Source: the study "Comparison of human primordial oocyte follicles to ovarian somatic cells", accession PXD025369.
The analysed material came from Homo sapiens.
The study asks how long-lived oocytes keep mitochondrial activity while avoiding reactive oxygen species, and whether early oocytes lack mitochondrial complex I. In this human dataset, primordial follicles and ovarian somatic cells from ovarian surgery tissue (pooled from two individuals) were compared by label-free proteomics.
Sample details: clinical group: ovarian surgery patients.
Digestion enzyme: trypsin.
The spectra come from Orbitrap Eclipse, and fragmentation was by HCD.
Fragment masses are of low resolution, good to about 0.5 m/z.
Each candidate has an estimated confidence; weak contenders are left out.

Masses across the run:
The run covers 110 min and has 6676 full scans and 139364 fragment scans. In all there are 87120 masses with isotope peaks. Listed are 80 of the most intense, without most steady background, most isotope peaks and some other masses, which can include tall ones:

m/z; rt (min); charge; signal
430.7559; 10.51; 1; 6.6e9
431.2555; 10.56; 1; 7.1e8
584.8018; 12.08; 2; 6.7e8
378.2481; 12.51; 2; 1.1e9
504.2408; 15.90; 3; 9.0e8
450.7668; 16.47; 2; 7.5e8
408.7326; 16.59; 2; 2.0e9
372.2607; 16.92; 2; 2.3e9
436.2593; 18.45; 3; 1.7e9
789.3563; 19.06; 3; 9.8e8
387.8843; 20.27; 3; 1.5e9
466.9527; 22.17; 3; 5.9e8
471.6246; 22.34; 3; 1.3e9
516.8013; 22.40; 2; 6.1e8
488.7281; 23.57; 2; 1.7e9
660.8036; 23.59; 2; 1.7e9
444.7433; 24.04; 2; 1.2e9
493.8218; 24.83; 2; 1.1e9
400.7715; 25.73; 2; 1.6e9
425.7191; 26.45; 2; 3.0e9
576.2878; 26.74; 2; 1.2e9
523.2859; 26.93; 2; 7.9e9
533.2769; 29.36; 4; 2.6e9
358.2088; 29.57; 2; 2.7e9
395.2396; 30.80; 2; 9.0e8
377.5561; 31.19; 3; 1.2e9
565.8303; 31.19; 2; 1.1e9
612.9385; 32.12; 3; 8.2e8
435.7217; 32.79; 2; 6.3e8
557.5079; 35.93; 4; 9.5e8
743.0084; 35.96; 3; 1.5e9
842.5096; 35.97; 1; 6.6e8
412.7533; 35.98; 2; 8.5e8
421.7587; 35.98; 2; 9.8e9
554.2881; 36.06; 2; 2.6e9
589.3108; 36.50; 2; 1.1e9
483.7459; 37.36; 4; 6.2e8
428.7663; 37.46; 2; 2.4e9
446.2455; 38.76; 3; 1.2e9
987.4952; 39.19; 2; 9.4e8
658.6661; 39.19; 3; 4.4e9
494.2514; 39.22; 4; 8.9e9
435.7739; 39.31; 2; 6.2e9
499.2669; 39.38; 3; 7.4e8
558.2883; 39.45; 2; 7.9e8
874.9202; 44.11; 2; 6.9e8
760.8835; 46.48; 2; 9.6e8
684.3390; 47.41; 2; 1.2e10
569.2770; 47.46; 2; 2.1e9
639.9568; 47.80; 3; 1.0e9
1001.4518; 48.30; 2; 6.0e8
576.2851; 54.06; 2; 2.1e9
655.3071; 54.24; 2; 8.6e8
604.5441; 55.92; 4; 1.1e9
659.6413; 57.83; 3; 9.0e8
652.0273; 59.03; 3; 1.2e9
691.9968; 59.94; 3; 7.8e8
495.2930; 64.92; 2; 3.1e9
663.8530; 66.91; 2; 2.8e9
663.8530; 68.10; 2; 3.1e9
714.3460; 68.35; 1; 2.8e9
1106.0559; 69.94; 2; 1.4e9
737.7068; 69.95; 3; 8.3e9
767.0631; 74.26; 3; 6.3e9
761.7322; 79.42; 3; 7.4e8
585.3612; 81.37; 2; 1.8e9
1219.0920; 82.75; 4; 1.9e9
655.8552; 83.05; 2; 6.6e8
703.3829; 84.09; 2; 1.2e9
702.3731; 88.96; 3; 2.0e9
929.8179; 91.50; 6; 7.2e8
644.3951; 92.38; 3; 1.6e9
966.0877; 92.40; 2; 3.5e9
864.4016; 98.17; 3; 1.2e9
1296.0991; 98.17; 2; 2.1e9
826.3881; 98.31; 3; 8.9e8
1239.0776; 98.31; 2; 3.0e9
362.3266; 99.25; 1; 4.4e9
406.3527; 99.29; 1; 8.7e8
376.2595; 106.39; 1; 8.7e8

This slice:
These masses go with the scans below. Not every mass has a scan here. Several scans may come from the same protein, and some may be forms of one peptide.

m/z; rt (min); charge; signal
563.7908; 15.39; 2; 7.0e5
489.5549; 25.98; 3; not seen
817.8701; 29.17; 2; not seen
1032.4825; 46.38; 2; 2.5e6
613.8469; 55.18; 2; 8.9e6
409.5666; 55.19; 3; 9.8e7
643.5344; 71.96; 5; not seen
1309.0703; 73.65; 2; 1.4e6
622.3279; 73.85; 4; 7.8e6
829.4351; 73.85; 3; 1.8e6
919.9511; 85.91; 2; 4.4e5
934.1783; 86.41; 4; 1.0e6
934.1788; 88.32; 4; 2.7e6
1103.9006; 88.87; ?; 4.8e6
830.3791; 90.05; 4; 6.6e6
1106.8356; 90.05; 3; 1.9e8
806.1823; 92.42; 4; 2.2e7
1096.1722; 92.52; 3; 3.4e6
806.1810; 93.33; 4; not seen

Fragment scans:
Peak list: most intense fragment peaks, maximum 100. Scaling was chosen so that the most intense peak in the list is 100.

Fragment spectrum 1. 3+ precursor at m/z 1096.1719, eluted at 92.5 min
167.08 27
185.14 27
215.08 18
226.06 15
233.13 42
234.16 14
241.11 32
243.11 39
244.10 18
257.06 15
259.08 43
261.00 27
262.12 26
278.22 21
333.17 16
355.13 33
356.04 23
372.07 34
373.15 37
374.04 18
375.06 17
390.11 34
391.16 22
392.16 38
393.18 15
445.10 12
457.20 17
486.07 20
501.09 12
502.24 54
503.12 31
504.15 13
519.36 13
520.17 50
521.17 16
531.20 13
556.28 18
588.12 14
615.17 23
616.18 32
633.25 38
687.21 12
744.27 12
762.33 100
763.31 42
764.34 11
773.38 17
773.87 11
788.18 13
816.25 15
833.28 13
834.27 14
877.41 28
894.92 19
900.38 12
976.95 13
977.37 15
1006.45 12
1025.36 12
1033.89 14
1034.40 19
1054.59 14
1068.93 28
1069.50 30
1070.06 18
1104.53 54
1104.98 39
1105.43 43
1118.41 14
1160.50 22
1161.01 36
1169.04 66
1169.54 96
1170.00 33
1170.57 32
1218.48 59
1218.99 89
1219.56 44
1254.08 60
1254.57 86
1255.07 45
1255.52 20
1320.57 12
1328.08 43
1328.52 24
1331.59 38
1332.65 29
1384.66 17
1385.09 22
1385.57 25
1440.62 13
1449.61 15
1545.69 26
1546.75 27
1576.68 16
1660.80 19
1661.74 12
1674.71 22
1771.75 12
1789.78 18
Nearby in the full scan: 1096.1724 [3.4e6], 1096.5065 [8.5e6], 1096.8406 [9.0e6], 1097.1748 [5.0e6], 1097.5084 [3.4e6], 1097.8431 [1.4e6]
Possible identities:
1. EMEENFAVEAANYQDTIGRLQDEIQNMK (0.99)
Protein: Vimentin (VIM, P08670)
Fragment annotation:
233.13,a2
261.00,b2
278.22,y2
372.07,b3-H2O
390.11,b3
392.16,y3
501.09,b4-H2O
502.24,y4-H2O
520.17,y4
521.17,y4 13C
615.17,b5-H2O
633.25,y5
744.27,y6-H2O
762.33,y6
763.31,y6 13C
773.38,y13(2+)
833.28,b7-H2O
834.27,b7-NH3
877.41,y7
894.92,y15(2+)
976.95,y16(2+)
1033.89,y17(2+)
1069.50,y18(2+)
1104.53,y19(2+)
1118.41,y9
1169.54,y20(2+)
1218.99,y21(2+)
1254.57,y22(2+)
1328.08,y23(2+) or b23(2+)
1331.59,y11
1332.65,y11 13C
1385.09,y24(2+)
1449.61,y25(2+)
1545.69,y13
1546.75,y13 13C
1660.80,y14
1661.74,y14 13C

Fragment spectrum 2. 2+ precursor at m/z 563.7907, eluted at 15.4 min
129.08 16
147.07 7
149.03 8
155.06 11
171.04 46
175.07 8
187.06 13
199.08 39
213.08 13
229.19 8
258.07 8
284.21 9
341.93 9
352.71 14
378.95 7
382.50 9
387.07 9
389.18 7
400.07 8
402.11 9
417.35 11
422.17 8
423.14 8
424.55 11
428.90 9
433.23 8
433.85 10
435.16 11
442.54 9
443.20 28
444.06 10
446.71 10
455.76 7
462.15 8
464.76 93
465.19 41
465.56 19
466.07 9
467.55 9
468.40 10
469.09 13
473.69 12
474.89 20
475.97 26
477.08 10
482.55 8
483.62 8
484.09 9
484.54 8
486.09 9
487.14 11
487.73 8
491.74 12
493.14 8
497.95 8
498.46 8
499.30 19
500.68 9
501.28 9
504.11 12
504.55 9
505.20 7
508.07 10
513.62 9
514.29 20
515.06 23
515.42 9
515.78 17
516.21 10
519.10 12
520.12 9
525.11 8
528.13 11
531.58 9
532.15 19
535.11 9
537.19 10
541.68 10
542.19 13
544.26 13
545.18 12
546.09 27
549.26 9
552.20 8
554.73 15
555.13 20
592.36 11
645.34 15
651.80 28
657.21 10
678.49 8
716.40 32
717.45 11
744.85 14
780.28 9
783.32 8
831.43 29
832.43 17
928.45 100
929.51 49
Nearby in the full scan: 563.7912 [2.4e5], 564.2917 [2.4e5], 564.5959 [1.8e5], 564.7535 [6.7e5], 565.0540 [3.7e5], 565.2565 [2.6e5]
Possible identities:
1. PTPDATTPQAK (0.99)
Protein: Tyrosine 3-monooxygenase (TH, P07101)
Fragment annotation:
129.08,y1-H2O
147.07,y1
171.04,a2
199.08,b2
443.20,y4
444.06,y4 13C
455.76,y9-H2O(2+)
464.76,y9(2+)
544.26,y5
554.73,p-H2O(2+)
645.34,y6
716.40,y7
717.45,y7 13C
831.43,y8
832.43,y8 13C
928.45,y9
929.51,y9 13C

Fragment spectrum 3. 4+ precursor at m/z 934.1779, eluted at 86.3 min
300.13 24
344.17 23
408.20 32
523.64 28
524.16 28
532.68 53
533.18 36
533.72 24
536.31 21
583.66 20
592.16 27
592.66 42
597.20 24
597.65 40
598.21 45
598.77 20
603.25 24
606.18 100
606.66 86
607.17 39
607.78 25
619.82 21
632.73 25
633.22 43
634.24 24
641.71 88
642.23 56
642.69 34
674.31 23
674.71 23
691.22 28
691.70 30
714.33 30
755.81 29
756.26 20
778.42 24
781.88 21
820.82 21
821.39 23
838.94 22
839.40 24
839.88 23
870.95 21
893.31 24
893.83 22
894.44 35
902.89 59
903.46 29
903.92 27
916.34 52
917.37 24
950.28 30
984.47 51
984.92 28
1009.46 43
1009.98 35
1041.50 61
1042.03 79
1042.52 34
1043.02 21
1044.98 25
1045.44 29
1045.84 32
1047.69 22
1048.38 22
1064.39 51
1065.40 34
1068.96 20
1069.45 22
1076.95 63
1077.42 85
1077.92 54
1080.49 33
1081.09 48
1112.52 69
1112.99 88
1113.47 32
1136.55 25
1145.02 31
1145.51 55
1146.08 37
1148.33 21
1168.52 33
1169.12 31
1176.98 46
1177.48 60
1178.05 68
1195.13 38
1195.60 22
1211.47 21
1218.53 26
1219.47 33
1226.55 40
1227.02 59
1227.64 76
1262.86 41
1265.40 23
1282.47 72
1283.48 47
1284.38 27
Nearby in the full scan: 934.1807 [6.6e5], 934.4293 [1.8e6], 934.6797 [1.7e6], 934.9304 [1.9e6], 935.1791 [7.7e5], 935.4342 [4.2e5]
Possible identities:
1. QMREM[+15.9949]EENFAVEAANYQDTIGRLQDEIQNM[+15.9949]K (0.50)
2. QM[+15.9949]REMEENFAVEAANYQDTIGRLQDEIQNM[+15.9949]K (0.50)
Protein: Vimentin (VIM, P08670)
Fragment annotation, assuming the first:
408.20,y3
532.68,b8(2+)
536.31,y4
674.31,b5-H2O or y11(2+)
691.22,b11(2+)
755.81,b12(2+)
778.42,y6
821.39,b6
838.94,y14(2+)
893.31,y7
902.89,y15(2+)
950.28,b7
984.47,y16(2+)
1041.50,y17(2+)
1064.39,b8
1065.40,b8 13C
1077.42,y18(2+)
1112.99,y19(2+)
1177.48,y20(2+)
1211.47,b9
1227.02,y21(2+)
1265.40,b10-NH3
1282.47,b10
1283.48,b10 13C

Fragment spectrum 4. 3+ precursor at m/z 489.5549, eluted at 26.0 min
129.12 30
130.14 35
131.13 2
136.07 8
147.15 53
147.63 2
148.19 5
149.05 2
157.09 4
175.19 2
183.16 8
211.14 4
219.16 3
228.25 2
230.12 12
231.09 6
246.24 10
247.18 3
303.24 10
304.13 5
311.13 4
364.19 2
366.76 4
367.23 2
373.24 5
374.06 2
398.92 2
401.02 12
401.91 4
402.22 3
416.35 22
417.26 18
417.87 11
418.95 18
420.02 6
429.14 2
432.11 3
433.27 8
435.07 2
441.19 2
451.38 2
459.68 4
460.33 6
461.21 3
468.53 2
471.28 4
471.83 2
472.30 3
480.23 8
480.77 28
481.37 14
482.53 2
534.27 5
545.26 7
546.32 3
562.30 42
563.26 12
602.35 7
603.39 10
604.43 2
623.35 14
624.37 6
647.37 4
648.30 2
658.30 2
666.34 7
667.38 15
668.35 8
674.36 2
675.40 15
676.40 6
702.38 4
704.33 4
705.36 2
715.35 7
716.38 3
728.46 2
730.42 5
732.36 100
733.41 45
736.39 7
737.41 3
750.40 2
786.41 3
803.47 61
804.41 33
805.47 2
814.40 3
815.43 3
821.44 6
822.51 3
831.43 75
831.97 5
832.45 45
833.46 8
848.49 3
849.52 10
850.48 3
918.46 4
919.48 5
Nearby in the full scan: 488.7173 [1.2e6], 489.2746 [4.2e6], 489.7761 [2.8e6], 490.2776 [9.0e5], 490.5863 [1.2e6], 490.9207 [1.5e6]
Possible identities:
1. EKAM[+15.9949]AEDLGDQDK via the M+1 peak (0.60)
Protein: RNA polymerase-associated protein RTF1 homolog (RTF1, Q92541), if the peptide is right
Fragment annotation:
129.12,y1-H2O
147.15,y1
230.12,a2
481.37,b9(2+)
562.30,y5
563.26,y5 13C
675.40,y6
919.48,y8

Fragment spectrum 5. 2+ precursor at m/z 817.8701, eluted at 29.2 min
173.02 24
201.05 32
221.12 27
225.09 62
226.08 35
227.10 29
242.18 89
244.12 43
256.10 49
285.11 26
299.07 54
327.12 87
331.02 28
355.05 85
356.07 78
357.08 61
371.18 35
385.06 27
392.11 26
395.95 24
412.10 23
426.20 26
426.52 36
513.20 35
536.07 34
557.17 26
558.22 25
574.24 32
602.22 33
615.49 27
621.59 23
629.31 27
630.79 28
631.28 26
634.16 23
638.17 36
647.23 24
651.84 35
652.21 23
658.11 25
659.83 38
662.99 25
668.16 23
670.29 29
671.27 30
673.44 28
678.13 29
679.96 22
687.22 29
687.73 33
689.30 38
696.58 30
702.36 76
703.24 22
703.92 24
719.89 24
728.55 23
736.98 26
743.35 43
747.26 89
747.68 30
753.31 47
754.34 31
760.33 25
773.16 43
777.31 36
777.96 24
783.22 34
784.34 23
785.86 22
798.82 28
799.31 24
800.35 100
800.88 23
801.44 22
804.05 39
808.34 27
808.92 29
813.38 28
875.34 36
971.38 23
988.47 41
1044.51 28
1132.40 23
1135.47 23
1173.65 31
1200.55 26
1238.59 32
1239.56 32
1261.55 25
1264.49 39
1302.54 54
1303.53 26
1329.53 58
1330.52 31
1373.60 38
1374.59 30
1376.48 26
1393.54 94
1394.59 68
Possible identities:
1. LQEEM[+15.9949]LQREEAEN (0.99)
Protein: Vimentin (VIM, P08670)
Fragment annotation:
225.09,b2-NH3
242.18,b2
371.18,b3
629.31,b5-H2O
647.23,b5
747.26,y6
760.33,b6
808.92,p-H2O(2+)
875.34,y7
971.38,y8-NH3
988.47,y8
1044.51,b8
1135.47,y9
1173.65,b9
1264.49,y10
1302.54,b10
1303.53,b10 13C
1373.60,b11
1374.59,b11 13C
1376.48,y11-NH3
1393.54,y11
1394.59,y11 13C

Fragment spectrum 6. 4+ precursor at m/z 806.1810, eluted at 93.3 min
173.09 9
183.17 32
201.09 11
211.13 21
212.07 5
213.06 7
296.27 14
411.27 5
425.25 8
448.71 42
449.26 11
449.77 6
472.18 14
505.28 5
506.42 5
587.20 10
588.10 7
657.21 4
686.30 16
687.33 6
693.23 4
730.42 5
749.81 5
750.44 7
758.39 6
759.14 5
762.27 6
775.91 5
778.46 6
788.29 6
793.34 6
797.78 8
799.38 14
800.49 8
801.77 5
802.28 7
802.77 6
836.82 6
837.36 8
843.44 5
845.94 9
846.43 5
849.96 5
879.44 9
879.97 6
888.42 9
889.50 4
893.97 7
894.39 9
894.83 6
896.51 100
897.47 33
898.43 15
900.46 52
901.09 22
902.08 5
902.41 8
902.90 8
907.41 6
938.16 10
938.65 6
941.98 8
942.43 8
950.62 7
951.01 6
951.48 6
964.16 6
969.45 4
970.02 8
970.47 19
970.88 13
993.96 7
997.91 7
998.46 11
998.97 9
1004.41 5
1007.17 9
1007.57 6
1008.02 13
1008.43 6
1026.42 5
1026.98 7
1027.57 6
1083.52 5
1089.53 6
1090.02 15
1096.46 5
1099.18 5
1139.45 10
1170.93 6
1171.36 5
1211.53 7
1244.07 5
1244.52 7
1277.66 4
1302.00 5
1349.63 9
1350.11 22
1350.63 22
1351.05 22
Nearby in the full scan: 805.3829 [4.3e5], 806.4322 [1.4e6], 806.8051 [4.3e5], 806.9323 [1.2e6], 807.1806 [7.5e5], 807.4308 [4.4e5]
Possible identities:
1. ISLPLPNFSSLNLRETN[+0.9840]LDSLPLVDTHSK (0.70)
2. ISLPLPNFSSLN[+0.9840]LRETNLDSLPLVDTHSK (0.15)
Protein: Vimentin (VIM, P08670)
Fragment annotation, assuming the first:
173.09,a2
183.17,b2-H2O
201.09,b2
411.27,b4
448.71,y8(2+)
472.18,y4
505.28,y9(2+)
587.20,y5
686.30,y6
687.33,y6 13C
799.38,y7
800.49,y7 13C
879.44,y8-NH3
896.51,y8
897.47,y8 13C
900.46,y24(3+)
938.16,y25(3+)
969.45,b9
970.02,y17(2+)
1008.02,y27(3+)
1026.98,y18(2+)
1083.52,y19(2+)
1096.46,y10
1211.53,y11
1244.07,y22(2+)
1350.11,y24(2+)

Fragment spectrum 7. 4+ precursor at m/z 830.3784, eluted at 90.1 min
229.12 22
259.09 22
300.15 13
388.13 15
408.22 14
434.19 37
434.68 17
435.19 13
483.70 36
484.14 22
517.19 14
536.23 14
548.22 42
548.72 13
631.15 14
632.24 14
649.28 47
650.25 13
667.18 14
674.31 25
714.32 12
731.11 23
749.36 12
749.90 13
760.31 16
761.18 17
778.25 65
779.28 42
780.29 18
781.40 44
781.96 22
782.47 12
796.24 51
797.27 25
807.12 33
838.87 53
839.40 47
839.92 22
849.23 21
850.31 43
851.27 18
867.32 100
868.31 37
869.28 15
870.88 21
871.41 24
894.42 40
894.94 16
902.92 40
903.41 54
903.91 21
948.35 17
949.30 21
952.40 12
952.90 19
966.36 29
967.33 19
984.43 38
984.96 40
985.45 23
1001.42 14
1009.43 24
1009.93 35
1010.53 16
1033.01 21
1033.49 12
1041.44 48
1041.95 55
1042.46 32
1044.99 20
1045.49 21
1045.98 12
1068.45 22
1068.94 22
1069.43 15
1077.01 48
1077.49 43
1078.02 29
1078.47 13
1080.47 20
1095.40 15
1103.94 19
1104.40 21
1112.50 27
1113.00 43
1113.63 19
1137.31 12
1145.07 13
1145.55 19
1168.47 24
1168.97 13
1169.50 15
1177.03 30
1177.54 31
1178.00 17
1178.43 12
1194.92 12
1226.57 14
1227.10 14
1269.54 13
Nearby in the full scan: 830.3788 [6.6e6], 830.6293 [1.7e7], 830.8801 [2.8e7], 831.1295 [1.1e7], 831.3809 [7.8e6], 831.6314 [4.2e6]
Possible identities:
1. EM[+15.9949]EENFAVEAANYQDTIGRLQDEIQNM[+15.9949]K (0.99)
Protein: Vimentin (VIM, P08670)
Fragment annotation:
259.09,b2-H2O
408.22,y3
536.23,y4
631.15,b5-H2O
649.28,y5
650.25,y5 13C
674.31,y11(2+)
760.31,y6-H2O
778.25,y6
779.28,y6 13C
781.40,y13(2+)
796.24,b6
797.27,b6 13C
838.87,y14(2+)
849.23,b7-H2O
867.32,b7
868.31,b7 13C
903.41,y15(2+)
948.35,b8-H2O
949.30,b8-NH3
966.36,b8
967.33,b8 13C
984.96,y16(2+)
1041.95,y17(2+)
1077.01,y18(2+)
1095.40,b9
1113.00,y19(2+)
1177.54,y20(2+)
1226.57,y21(2+)

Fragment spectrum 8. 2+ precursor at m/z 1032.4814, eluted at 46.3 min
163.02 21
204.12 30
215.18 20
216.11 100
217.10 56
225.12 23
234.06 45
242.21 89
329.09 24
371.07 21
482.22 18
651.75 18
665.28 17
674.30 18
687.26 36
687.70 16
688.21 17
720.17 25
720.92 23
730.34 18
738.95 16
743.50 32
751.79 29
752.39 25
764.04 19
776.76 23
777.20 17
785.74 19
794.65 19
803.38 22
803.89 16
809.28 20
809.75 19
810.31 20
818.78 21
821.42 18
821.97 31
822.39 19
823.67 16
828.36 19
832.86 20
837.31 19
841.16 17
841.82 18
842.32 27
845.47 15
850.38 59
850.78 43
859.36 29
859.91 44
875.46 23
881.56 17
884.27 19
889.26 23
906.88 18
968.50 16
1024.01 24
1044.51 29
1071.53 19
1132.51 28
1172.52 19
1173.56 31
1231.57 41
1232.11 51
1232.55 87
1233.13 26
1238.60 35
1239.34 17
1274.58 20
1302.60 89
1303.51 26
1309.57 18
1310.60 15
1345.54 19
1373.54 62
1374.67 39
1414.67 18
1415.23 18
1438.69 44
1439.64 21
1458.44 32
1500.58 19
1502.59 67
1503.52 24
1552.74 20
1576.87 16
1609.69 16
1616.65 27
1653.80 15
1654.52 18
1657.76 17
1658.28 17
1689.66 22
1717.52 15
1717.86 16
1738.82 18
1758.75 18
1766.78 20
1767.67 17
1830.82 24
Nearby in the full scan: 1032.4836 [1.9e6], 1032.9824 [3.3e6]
Relative to scan 5, the neutral mass is about 429.22 Da heavier. Shared peaks include that scan's b2, b3, b8, b9, b10 and b11.
Possible identities:
1. LQEEM[+15.9949]LQREEAENTLQS (0.99)
Protein: Vimentin (VIM, P08670)
Fragment annotation:
216.11,y2-H2O or y4-NH3(2+)
225.12,b2-NH3
234.06,y2
242.21,b2
371.07,b3
482.22,b4-H2O
674.30,y6-NH3
687.26,b11(2+)
1044.51,b8
1173.56,b9
1274.58,a10
1302.60,b10
1303.51,b10 13C
1373.54,b11
1374.67,b11 13C
1502.59,b12
1503.52,b12 13C
1616.65,b13
1717.86,b14
1830.82,b15

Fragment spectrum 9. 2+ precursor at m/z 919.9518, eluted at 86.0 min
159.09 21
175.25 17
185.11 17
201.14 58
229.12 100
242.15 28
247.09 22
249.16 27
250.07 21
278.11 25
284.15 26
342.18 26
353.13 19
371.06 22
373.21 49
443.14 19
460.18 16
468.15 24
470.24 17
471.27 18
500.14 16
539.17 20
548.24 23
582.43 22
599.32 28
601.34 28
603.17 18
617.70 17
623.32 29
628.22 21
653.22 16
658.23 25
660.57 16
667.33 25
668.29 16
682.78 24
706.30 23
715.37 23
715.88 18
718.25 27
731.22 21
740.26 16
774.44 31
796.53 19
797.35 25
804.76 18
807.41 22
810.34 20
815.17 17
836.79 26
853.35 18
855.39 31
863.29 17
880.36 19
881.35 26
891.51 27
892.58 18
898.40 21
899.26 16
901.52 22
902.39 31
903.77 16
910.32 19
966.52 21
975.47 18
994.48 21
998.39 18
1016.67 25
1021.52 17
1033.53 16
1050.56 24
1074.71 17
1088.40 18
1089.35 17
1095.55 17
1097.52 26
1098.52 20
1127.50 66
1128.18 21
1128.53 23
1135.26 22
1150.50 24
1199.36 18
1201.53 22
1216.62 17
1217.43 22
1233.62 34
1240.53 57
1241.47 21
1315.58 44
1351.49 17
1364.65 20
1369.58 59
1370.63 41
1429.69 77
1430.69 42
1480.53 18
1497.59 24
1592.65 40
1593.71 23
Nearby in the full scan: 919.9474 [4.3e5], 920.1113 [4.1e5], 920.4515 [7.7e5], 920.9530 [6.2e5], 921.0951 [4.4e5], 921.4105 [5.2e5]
Possible identities:
1. VELQELNDRFANYID (0.99)
Protein: Vimentin (VIM, P08670)
Fragment annotation:
201.14,a2
229.12,b2
247.09,y2
342.18,b3
470.24,b4
599.32,b5
880.36,y7-H2O
881.35,y7-NH3
898.40,y7
1097.52,b9
1098.52,b9 13C
1127.50,y9
1216.62,a10
1240.53,y10
1241.47,y10 13C
1315.58,b11
1369.58,y11
1370.63,y11 13C
1429.69,b12
1430.69,b12 13C
1497.59,y12
1592.65,b13

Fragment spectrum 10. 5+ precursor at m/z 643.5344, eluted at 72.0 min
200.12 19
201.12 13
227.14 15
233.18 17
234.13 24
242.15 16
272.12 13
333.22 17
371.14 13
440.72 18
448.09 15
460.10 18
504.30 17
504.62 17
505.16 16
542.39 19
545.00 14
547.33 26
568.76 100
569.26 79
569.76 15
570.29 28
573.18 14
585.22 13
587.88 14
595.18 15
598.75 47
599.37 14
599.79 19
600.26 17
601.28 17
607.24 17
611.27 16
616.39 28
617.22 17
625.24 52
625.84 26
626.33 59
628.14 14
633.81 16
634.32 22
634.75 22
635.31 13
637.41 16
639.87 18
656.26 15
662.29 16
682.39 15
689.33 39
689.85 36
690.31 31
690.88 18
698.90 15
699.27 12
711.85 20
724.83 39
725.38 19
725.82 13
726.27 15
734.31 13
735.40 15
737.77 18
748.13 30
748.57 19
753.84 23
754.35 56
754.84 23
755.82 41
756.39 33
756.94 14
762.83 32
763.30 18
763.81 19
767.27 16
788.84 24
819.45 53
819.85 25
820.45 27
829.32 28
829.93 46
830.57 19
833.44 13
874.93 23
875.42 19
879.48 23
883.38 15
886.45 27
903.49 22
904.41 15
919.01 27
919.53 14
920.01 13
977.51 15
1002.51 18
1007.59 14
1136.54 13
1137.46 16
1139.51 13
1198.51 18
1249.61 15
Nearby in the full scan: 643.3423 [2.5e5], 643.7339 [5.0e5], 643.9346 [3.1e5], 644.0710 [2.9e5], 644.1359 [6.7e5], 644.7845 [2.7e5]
Possible identities:
1. KLHEEEIQELQAQIQEQHVQIDVDVSK (0.99)
Protein: Vimentin (VIM, P08670)
Fragment annotation:
234.13,y2
242.15,b2
333.22,y3
448.09,y4
504.30,b8(2+)
547.33,y5
568.76,b9(2+)
625.24,b10(2+)
637.41,b5
662.29,y6
689.33,b11(2+)
724.83,b12(2+)
762.83,y13(2+)
788.84,b13(2+)
819.45,y14(2+)
879.48,b7
883.38,y15(2+)
886.45,y8-NH3
903.49,y8
904.41,y8 13C
919.01,y16(2+)
1002.51,y9
1007.59,b8
1136.54,b9
1139.51,y10
1249.61,b10

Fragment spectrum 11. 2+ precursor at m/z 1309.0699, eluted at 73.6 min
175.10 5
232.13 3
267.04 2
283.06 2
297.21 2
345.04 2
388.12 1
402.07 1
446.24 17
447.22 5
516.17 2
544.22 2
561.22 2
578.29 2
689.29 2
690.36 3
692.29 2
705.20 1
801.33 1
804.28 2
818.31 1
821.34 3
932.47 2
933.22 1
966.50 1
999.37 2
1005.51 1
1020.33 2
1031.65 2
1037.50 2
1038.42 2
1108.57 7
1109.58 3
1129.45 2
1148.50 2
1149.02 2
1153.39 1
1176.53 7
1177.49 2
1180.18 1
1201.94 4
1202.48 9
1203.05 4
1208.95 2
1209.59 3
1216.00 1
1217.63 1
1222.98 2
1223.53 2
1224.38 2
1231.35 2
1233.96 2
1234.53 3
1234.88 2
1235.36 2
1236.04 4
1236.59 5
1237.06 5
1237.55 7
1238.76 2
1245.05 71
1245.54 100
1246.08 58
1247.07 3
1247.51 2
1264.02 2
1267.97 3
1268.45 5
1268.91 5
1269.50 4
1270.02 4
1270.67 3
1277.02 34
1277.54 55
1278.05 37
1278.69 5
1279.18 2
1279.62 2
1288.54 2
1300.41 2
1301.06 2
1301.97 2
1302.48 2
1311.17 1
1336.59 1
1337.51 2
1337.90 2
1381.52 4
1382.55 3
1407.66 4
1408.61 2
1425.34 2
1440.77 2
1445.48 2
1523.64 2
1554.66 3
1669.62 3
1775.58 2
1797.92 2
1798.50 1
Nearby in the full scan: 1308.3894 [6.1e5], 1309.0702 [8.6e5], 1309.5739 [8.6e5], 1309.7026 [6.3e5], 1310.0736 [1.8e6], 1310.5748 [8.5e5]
Possible identities:
1. [-17.0265]-QM[+15.9949]REM[+15.9949]EENFAVEAANYQDTIGR (0.99)
Protein: Vimentin (VIM, P08670)
Fragment annotation:
175.10,y1
232.13,y2
446.24,y4
447.22,y4 13C
689.29,y6
1037.50,y9
1038.42,y9 13C
1108.57,y10
1109.58,y10 13C
1237.55,y11
1407.66,y13
1408.61,y13 13C
1554.66,y14

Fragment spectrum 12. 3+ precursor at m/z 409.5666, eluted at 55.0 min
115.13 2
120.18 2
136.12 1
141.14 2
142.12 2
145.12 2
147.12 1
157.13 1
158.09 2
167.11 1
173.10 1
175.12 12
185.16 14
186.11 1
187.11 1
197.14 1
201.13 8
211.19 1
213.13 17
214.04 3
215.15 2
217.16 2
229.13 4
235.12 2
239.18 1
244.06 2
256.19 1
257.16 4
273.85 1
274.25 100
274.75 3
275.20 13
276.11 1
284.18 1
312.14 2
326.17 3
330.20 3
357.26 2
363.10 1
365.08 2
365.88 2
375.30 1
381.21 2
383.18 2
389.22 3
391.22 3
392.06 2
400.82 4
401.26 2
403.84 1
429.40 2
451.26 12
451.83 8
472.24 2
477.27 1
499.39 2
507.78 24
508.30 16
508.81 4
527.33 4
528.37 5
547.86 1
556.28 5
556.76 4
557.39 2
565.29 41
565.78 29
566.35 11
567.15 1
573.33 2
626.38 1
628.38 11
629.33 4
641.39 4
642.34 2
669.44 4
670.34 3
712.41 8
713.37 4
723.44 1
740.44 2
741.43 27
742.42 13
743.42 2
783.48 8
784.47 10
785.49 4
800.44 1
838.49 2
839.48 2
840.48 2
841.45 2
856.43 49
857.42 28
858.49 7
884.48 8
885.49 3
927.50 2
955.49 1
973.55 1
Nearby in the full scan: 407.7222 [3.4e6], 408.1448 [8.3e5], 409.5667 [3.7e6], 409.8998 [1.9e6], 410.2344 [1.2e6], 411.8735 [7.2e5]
Possible identities:
1. PDLTAALRDVR (0.99)
Protein: Vimentin (VIM, P08670)
Fragment annotation:
175.12,y1
185.16,a2
213.13,b2
257.16,y2-NH3
274.25,y2
326.17,b3
389.22,y3
400.82,y7(2+)
451.26,y8(2+)
507.78,y9(2+)
528.37,y4-NH3
565.29,y10(2+)
838.49,b8

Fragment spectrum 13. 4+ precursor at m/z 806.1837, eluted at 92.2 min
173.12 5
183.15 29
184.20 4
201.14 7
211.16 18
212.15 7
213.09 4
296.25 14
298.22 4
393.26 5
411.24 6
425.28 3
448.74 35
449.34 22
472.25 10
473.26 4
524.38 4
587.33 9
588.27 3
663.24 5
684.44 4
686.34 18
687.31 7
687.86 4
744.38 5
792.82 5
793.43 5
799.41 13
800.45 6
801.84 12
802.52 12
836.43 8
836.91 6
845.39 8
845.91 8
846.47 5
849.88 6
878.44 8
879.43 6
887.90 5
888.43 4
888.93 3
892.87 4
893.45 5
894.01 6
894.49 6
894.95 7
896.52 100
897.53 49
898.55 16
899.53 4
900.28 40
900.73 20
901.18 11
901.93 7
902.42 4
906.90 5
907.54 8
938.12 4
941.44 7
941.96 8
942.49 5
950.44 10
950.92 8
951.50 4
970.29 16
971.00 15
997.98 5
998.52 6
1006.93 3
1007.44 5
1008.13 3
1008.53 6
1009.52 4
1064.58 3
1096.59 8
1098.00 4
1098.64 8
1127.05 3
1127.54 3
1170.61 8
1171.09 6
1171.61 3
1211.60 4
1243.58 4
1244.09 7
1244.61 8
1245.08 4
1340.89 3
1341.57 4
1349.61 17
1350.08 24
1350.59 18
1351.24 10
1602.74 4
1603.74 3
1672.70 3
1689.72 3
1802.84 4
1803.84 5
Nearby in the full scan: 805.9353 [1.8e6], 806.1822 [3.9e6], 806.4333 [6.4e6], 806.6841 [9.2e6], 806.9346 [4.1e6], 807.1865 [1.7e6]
Possible identities:
1. ISLPLPNFSSLNLRETN[+0.9840]LDSLPLVDTHSK (0.65)
2. ISLPLPNFSSLN[+0.9840]LRETNLDSLPLVDTHSK (0.20)
Protein: Vimentin (VIM, P08670)
Fragment annotation, assuming the first:
173.12,a2
183.15,b2-H2O
201.14,b2
296.25,b3-H2O
393.26,b4-H2O
411.24,b4
448.74,y8(2+)
472.25,y4
473.26,y4 13C
524.38,b5
587.33,y5
588.27,y5 13C
686.34,y6
687.31,y6 13C
799.41,y7
800.45,y7 13C
801.84,p-H2O(4+)
878.44,y8-H2O
896.52,y8
897.53,y8 13C
900.28,y24(3+)
970.29,y17(2+) or y26(3+)
1096.59,y10
1127.05,y20(2+)
1170.61,y21(2+)
1211.60,y11
1244.09,y22(2+)
1350.08,y24(2+)

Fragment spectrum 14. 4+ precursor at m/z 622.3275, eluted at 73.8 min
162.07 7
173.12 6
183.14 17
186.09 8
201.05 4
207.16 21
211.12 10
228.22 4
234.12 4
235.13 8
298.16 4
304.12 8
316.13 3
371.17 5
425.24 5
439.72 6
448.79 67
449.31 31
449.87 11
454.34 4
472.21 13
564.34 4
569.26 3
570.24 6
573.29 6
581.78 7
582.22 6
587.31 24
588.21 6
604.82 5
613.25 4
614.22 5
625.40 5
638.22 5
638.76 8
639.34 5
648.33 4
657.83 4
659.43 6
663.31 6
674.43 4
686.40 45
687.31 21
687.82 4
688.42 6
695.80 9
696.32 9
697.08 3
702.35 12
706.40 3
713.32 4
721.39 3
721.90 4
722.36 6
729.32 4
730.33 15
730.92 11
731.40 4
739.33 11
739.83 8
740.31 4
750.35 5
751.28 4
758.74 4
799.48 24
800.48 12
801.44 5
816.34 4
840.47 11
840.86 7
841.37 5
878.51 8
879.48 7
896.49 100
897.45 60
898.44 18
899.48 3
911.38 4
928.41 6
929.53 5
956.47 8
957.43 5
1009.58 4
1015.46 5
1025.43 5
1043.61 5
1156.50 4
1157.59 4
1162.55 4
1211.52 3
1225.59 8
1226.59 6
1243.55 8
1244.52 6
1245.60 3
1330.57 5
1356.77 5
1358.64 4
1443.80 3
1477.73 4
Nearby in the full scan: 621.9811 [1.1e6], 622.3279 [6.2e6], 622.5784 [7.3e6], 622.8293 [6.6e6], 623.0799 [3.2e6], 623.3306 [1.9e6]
Possible identities:
1. FSSLNLRETNLDSLPLVDTHSK (0.99)
Protein: Vimentin (VIM, P08670)
Fragment annotation:
207.16,a2
234.12,y2
235.13,b2
304.12,b3-H2O
371.17,y3
448.79,y8(2+)
472.21,y4
569.26,y5-H2O
570.24,y5-NH3
587.31,y5
588.21,y5 13C
686.40,y6
687.31,y6 13C
696.32,b12(2+)
730.33,b13-H2O(2+)
739.33,b13(2+)
799.48,y7
878.51,y8-H2O
896.49,y8
897.45,y8 13C
1009.58,y9
1162.55,b10
1477.73,b13

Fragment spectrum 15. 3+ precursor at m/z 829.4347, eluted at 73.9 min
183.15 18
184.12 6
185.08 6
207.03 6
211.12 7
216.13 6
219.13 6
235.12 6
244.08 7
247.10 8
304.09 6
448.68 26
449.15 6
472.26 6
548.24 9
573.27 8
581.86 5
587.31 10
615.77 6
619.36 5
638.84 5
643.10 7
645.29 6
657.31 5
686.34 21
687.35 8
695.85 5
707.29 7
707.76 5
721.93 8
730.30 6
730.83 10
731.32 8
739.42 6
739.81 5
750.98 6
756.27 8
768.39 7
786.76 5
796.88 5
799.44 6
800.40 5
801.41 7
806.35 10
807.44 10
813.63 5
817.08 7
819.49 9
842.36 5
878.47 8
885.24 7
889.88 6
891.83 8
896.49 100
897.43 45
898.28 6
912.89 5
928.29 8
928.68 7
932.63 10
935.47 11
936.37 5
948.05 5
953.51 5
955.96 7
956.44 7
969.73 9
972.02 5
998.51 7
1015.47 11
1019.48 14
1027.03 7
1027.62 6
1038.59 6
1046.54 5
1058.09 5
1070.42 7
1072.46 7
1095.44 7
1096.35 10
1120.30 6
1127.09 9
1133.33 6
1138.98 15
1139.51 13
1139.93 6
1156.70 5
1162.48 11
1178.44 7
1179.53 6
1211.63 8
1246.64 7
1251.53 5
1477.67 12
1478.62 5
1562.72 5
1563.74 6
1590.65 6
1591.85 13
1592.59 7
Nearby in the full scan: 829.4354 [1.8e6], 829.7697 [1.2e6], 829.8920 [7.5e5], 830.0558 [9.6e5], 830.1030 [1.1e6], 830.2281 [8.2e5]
The same neutral mass as scan 14, in a different charge state and at about the same time. The peaks in common include that scan's b13, b13(2+), y4, y5, y6, y7, y8 and y8(2+).
Possible identities:
1. FSSLNLRETNLDSLPLVDTHSK (0.99)
Protein: Vimentin (VIM, P08670)
Fragment annotation:
207.03,a2
216.13,y2-H2O
235.12,b2
304.09,b3-H2O
448.68,y8(2+)
472.26,y4
587.31,y5
645.29,b6-NH3
686.34,y6
687.35,y6 13C
695.85,b12(2+)
730.83,b13-NH3(2+) or b13-H2O(2+)
739.42,b13(2+)
799.44,y7
801.41,b7-NH3
878.47,y8-H2O
896.49,y8
897.43,y8 13C
969.73,y17(2+)
1096.35,y10
1127.09,b20(2+) or y20(2+)
1162.48,b10
1211.63,y11
1477.67,b13
1478.62,b13 13C
1590.65,b14

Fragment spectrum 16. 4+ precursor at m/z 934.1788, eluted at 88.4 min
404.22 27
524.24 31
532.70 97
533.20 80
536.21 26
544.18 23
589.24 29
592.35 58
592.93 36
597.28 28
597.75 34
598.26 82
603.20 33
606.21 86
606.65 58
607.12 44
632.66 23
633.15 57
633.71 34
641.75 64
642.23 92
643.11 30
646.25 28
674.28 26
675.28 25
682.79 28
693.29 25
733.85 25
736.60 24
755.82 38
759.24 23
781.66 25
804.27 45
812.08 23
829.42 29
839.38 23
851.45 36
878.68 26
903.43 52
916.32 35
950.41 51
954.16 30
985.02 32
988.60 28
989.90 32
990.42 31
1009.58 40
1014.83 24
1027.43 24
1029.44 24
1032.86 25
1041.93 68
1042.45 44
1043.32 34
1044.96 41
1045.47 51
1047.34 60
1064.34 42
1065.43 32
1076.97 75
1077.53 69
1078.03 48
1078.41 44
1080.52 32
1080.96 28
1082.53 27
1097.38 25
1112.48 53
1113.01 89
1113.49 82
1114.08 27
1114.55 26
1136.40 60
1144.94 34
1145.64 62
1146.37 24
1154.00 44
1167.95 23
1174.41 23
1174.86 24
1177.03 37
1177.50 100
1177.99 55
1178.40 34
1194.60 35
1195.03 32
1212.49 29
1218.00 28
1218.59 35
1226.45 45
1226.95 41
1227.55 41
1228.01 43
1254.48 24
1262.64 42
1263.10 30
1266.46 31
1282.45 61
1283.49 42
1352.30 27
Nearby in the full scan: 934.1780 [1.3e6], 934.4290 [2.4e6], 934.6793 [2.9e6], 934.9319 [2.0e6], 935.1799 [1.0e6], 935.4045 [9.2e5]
Against scan 7, the neutral mass is about 415.20 Da heavier. The peaks in common include that scan's y4, y13(2+), y15(2+), y17(2+), y18(2+), y19(2+), y20(2+) and y21(2+). Moved by the same mass: that scan's b7 to 1282.45 (b10 here).
Possible identities:
1. QM[+15.9949]REMEENFAVEAANYQDTIGRLQDEIQNM[+15.9949]K (0.65)
2. QMREM[+15.9949]EENFAVEAANYQDTIGRLQDEIQNM[+15.9949]K (0.35)
Protein: Vimentin (VIM, P08670)
Fragment annotation, assuming the first:
404.22,a3
536.21,y4
544.18,b4-NH3
674.28,b5-H2O or y11(2+)
781.66,y13(2+)
903.43,y15(2+)
950.41,b7
1029.44,b17(2+) or b26(3+)
1041.93,y17(2+)
1064.34,b8
1065.43,b8 13C
1076.97,y18(2+)
1113.01,y19(2+)
1177.50,y20(2+)
1226.45,y21(2+)
1254.48,a10
1282.45,b10
1283.49,b10 13C

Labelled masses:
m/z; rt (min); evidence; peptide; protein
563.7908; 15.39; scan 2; PTPDATTPQAK; TH
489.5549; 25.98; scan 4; EKAM[+15.9949]AEDLGDQDK via the M+1 peak (uncertain); RTF1, if the peptide is right
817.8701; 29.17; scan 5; LQEEM[+15.9949]LQREEAEN; VIM
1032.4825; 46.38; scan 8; LQEEM[+15.9949]LQREEAENTLQS; VIM
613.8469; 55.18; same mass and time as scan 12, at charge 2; PDLTAALRDVR; VIM
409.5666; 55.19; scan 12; PDLTAALRDVR; VIM
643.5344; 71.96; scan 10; KLHEEEIQELQAQIQEQHVQIDVDVSK; VIM
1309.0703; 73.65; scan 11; [-17.0265]-QM[+15.9949]REM[+15.9949]EENFAVEAANYQDTIGR; VIM
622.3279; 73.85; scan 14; FSSLNLRETNLDSLPLVDTHSK; VIM
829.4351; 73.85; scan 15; FSSLNLRETNLDSLPLVDTHSK; VIM
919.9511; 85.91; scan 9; VELQELNDRFANYID; VIM
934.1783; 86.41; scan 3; QMREM[+15.9949]EENFAVEAANYQDTIGRLQDEIQNM[+15.9949]K (site uncertain); VIM
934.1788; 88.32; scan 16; QM[+15.9949]REMEENFAVEAANYQDTIGRLQDEIQNM[+15.9949]K (site uncertain); VIM
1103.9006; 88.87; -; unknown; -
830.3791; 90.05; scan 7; EM[+15.9949]EENFAVEAANYQDTIGRLQDEIQNM[+15.9949]K; VIM
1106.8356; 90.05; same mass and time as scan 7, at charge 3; EM[+15.9949]EENFAVEAANYQDTIGRLQDEIQNM[+15.9949]K; VIM
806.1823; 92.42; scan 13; ISLPLPNFSSLNLRETN[+0.9840]LDSLPLVDTHSK (site uncertain); VIM
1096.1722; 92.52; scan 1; EMEENFAVEAANYQDTIGRLQDEIQNMK; VIM
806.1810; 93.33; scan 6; ISLPLPNFSSLNLRETN[+0.9840]LDSLPLVDTHSK (site uncertain); VIM

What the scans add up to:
- Scans 1, 3, 5, 6, 7, 8, 9, 10, 11, 12, 13, 14, 15 and 16: 10 peptides of Vimentin (VIM, P08670). These scans cover residues 105-119, 189-205, 236-273, 343-373 and 411-439 of its 466 residues.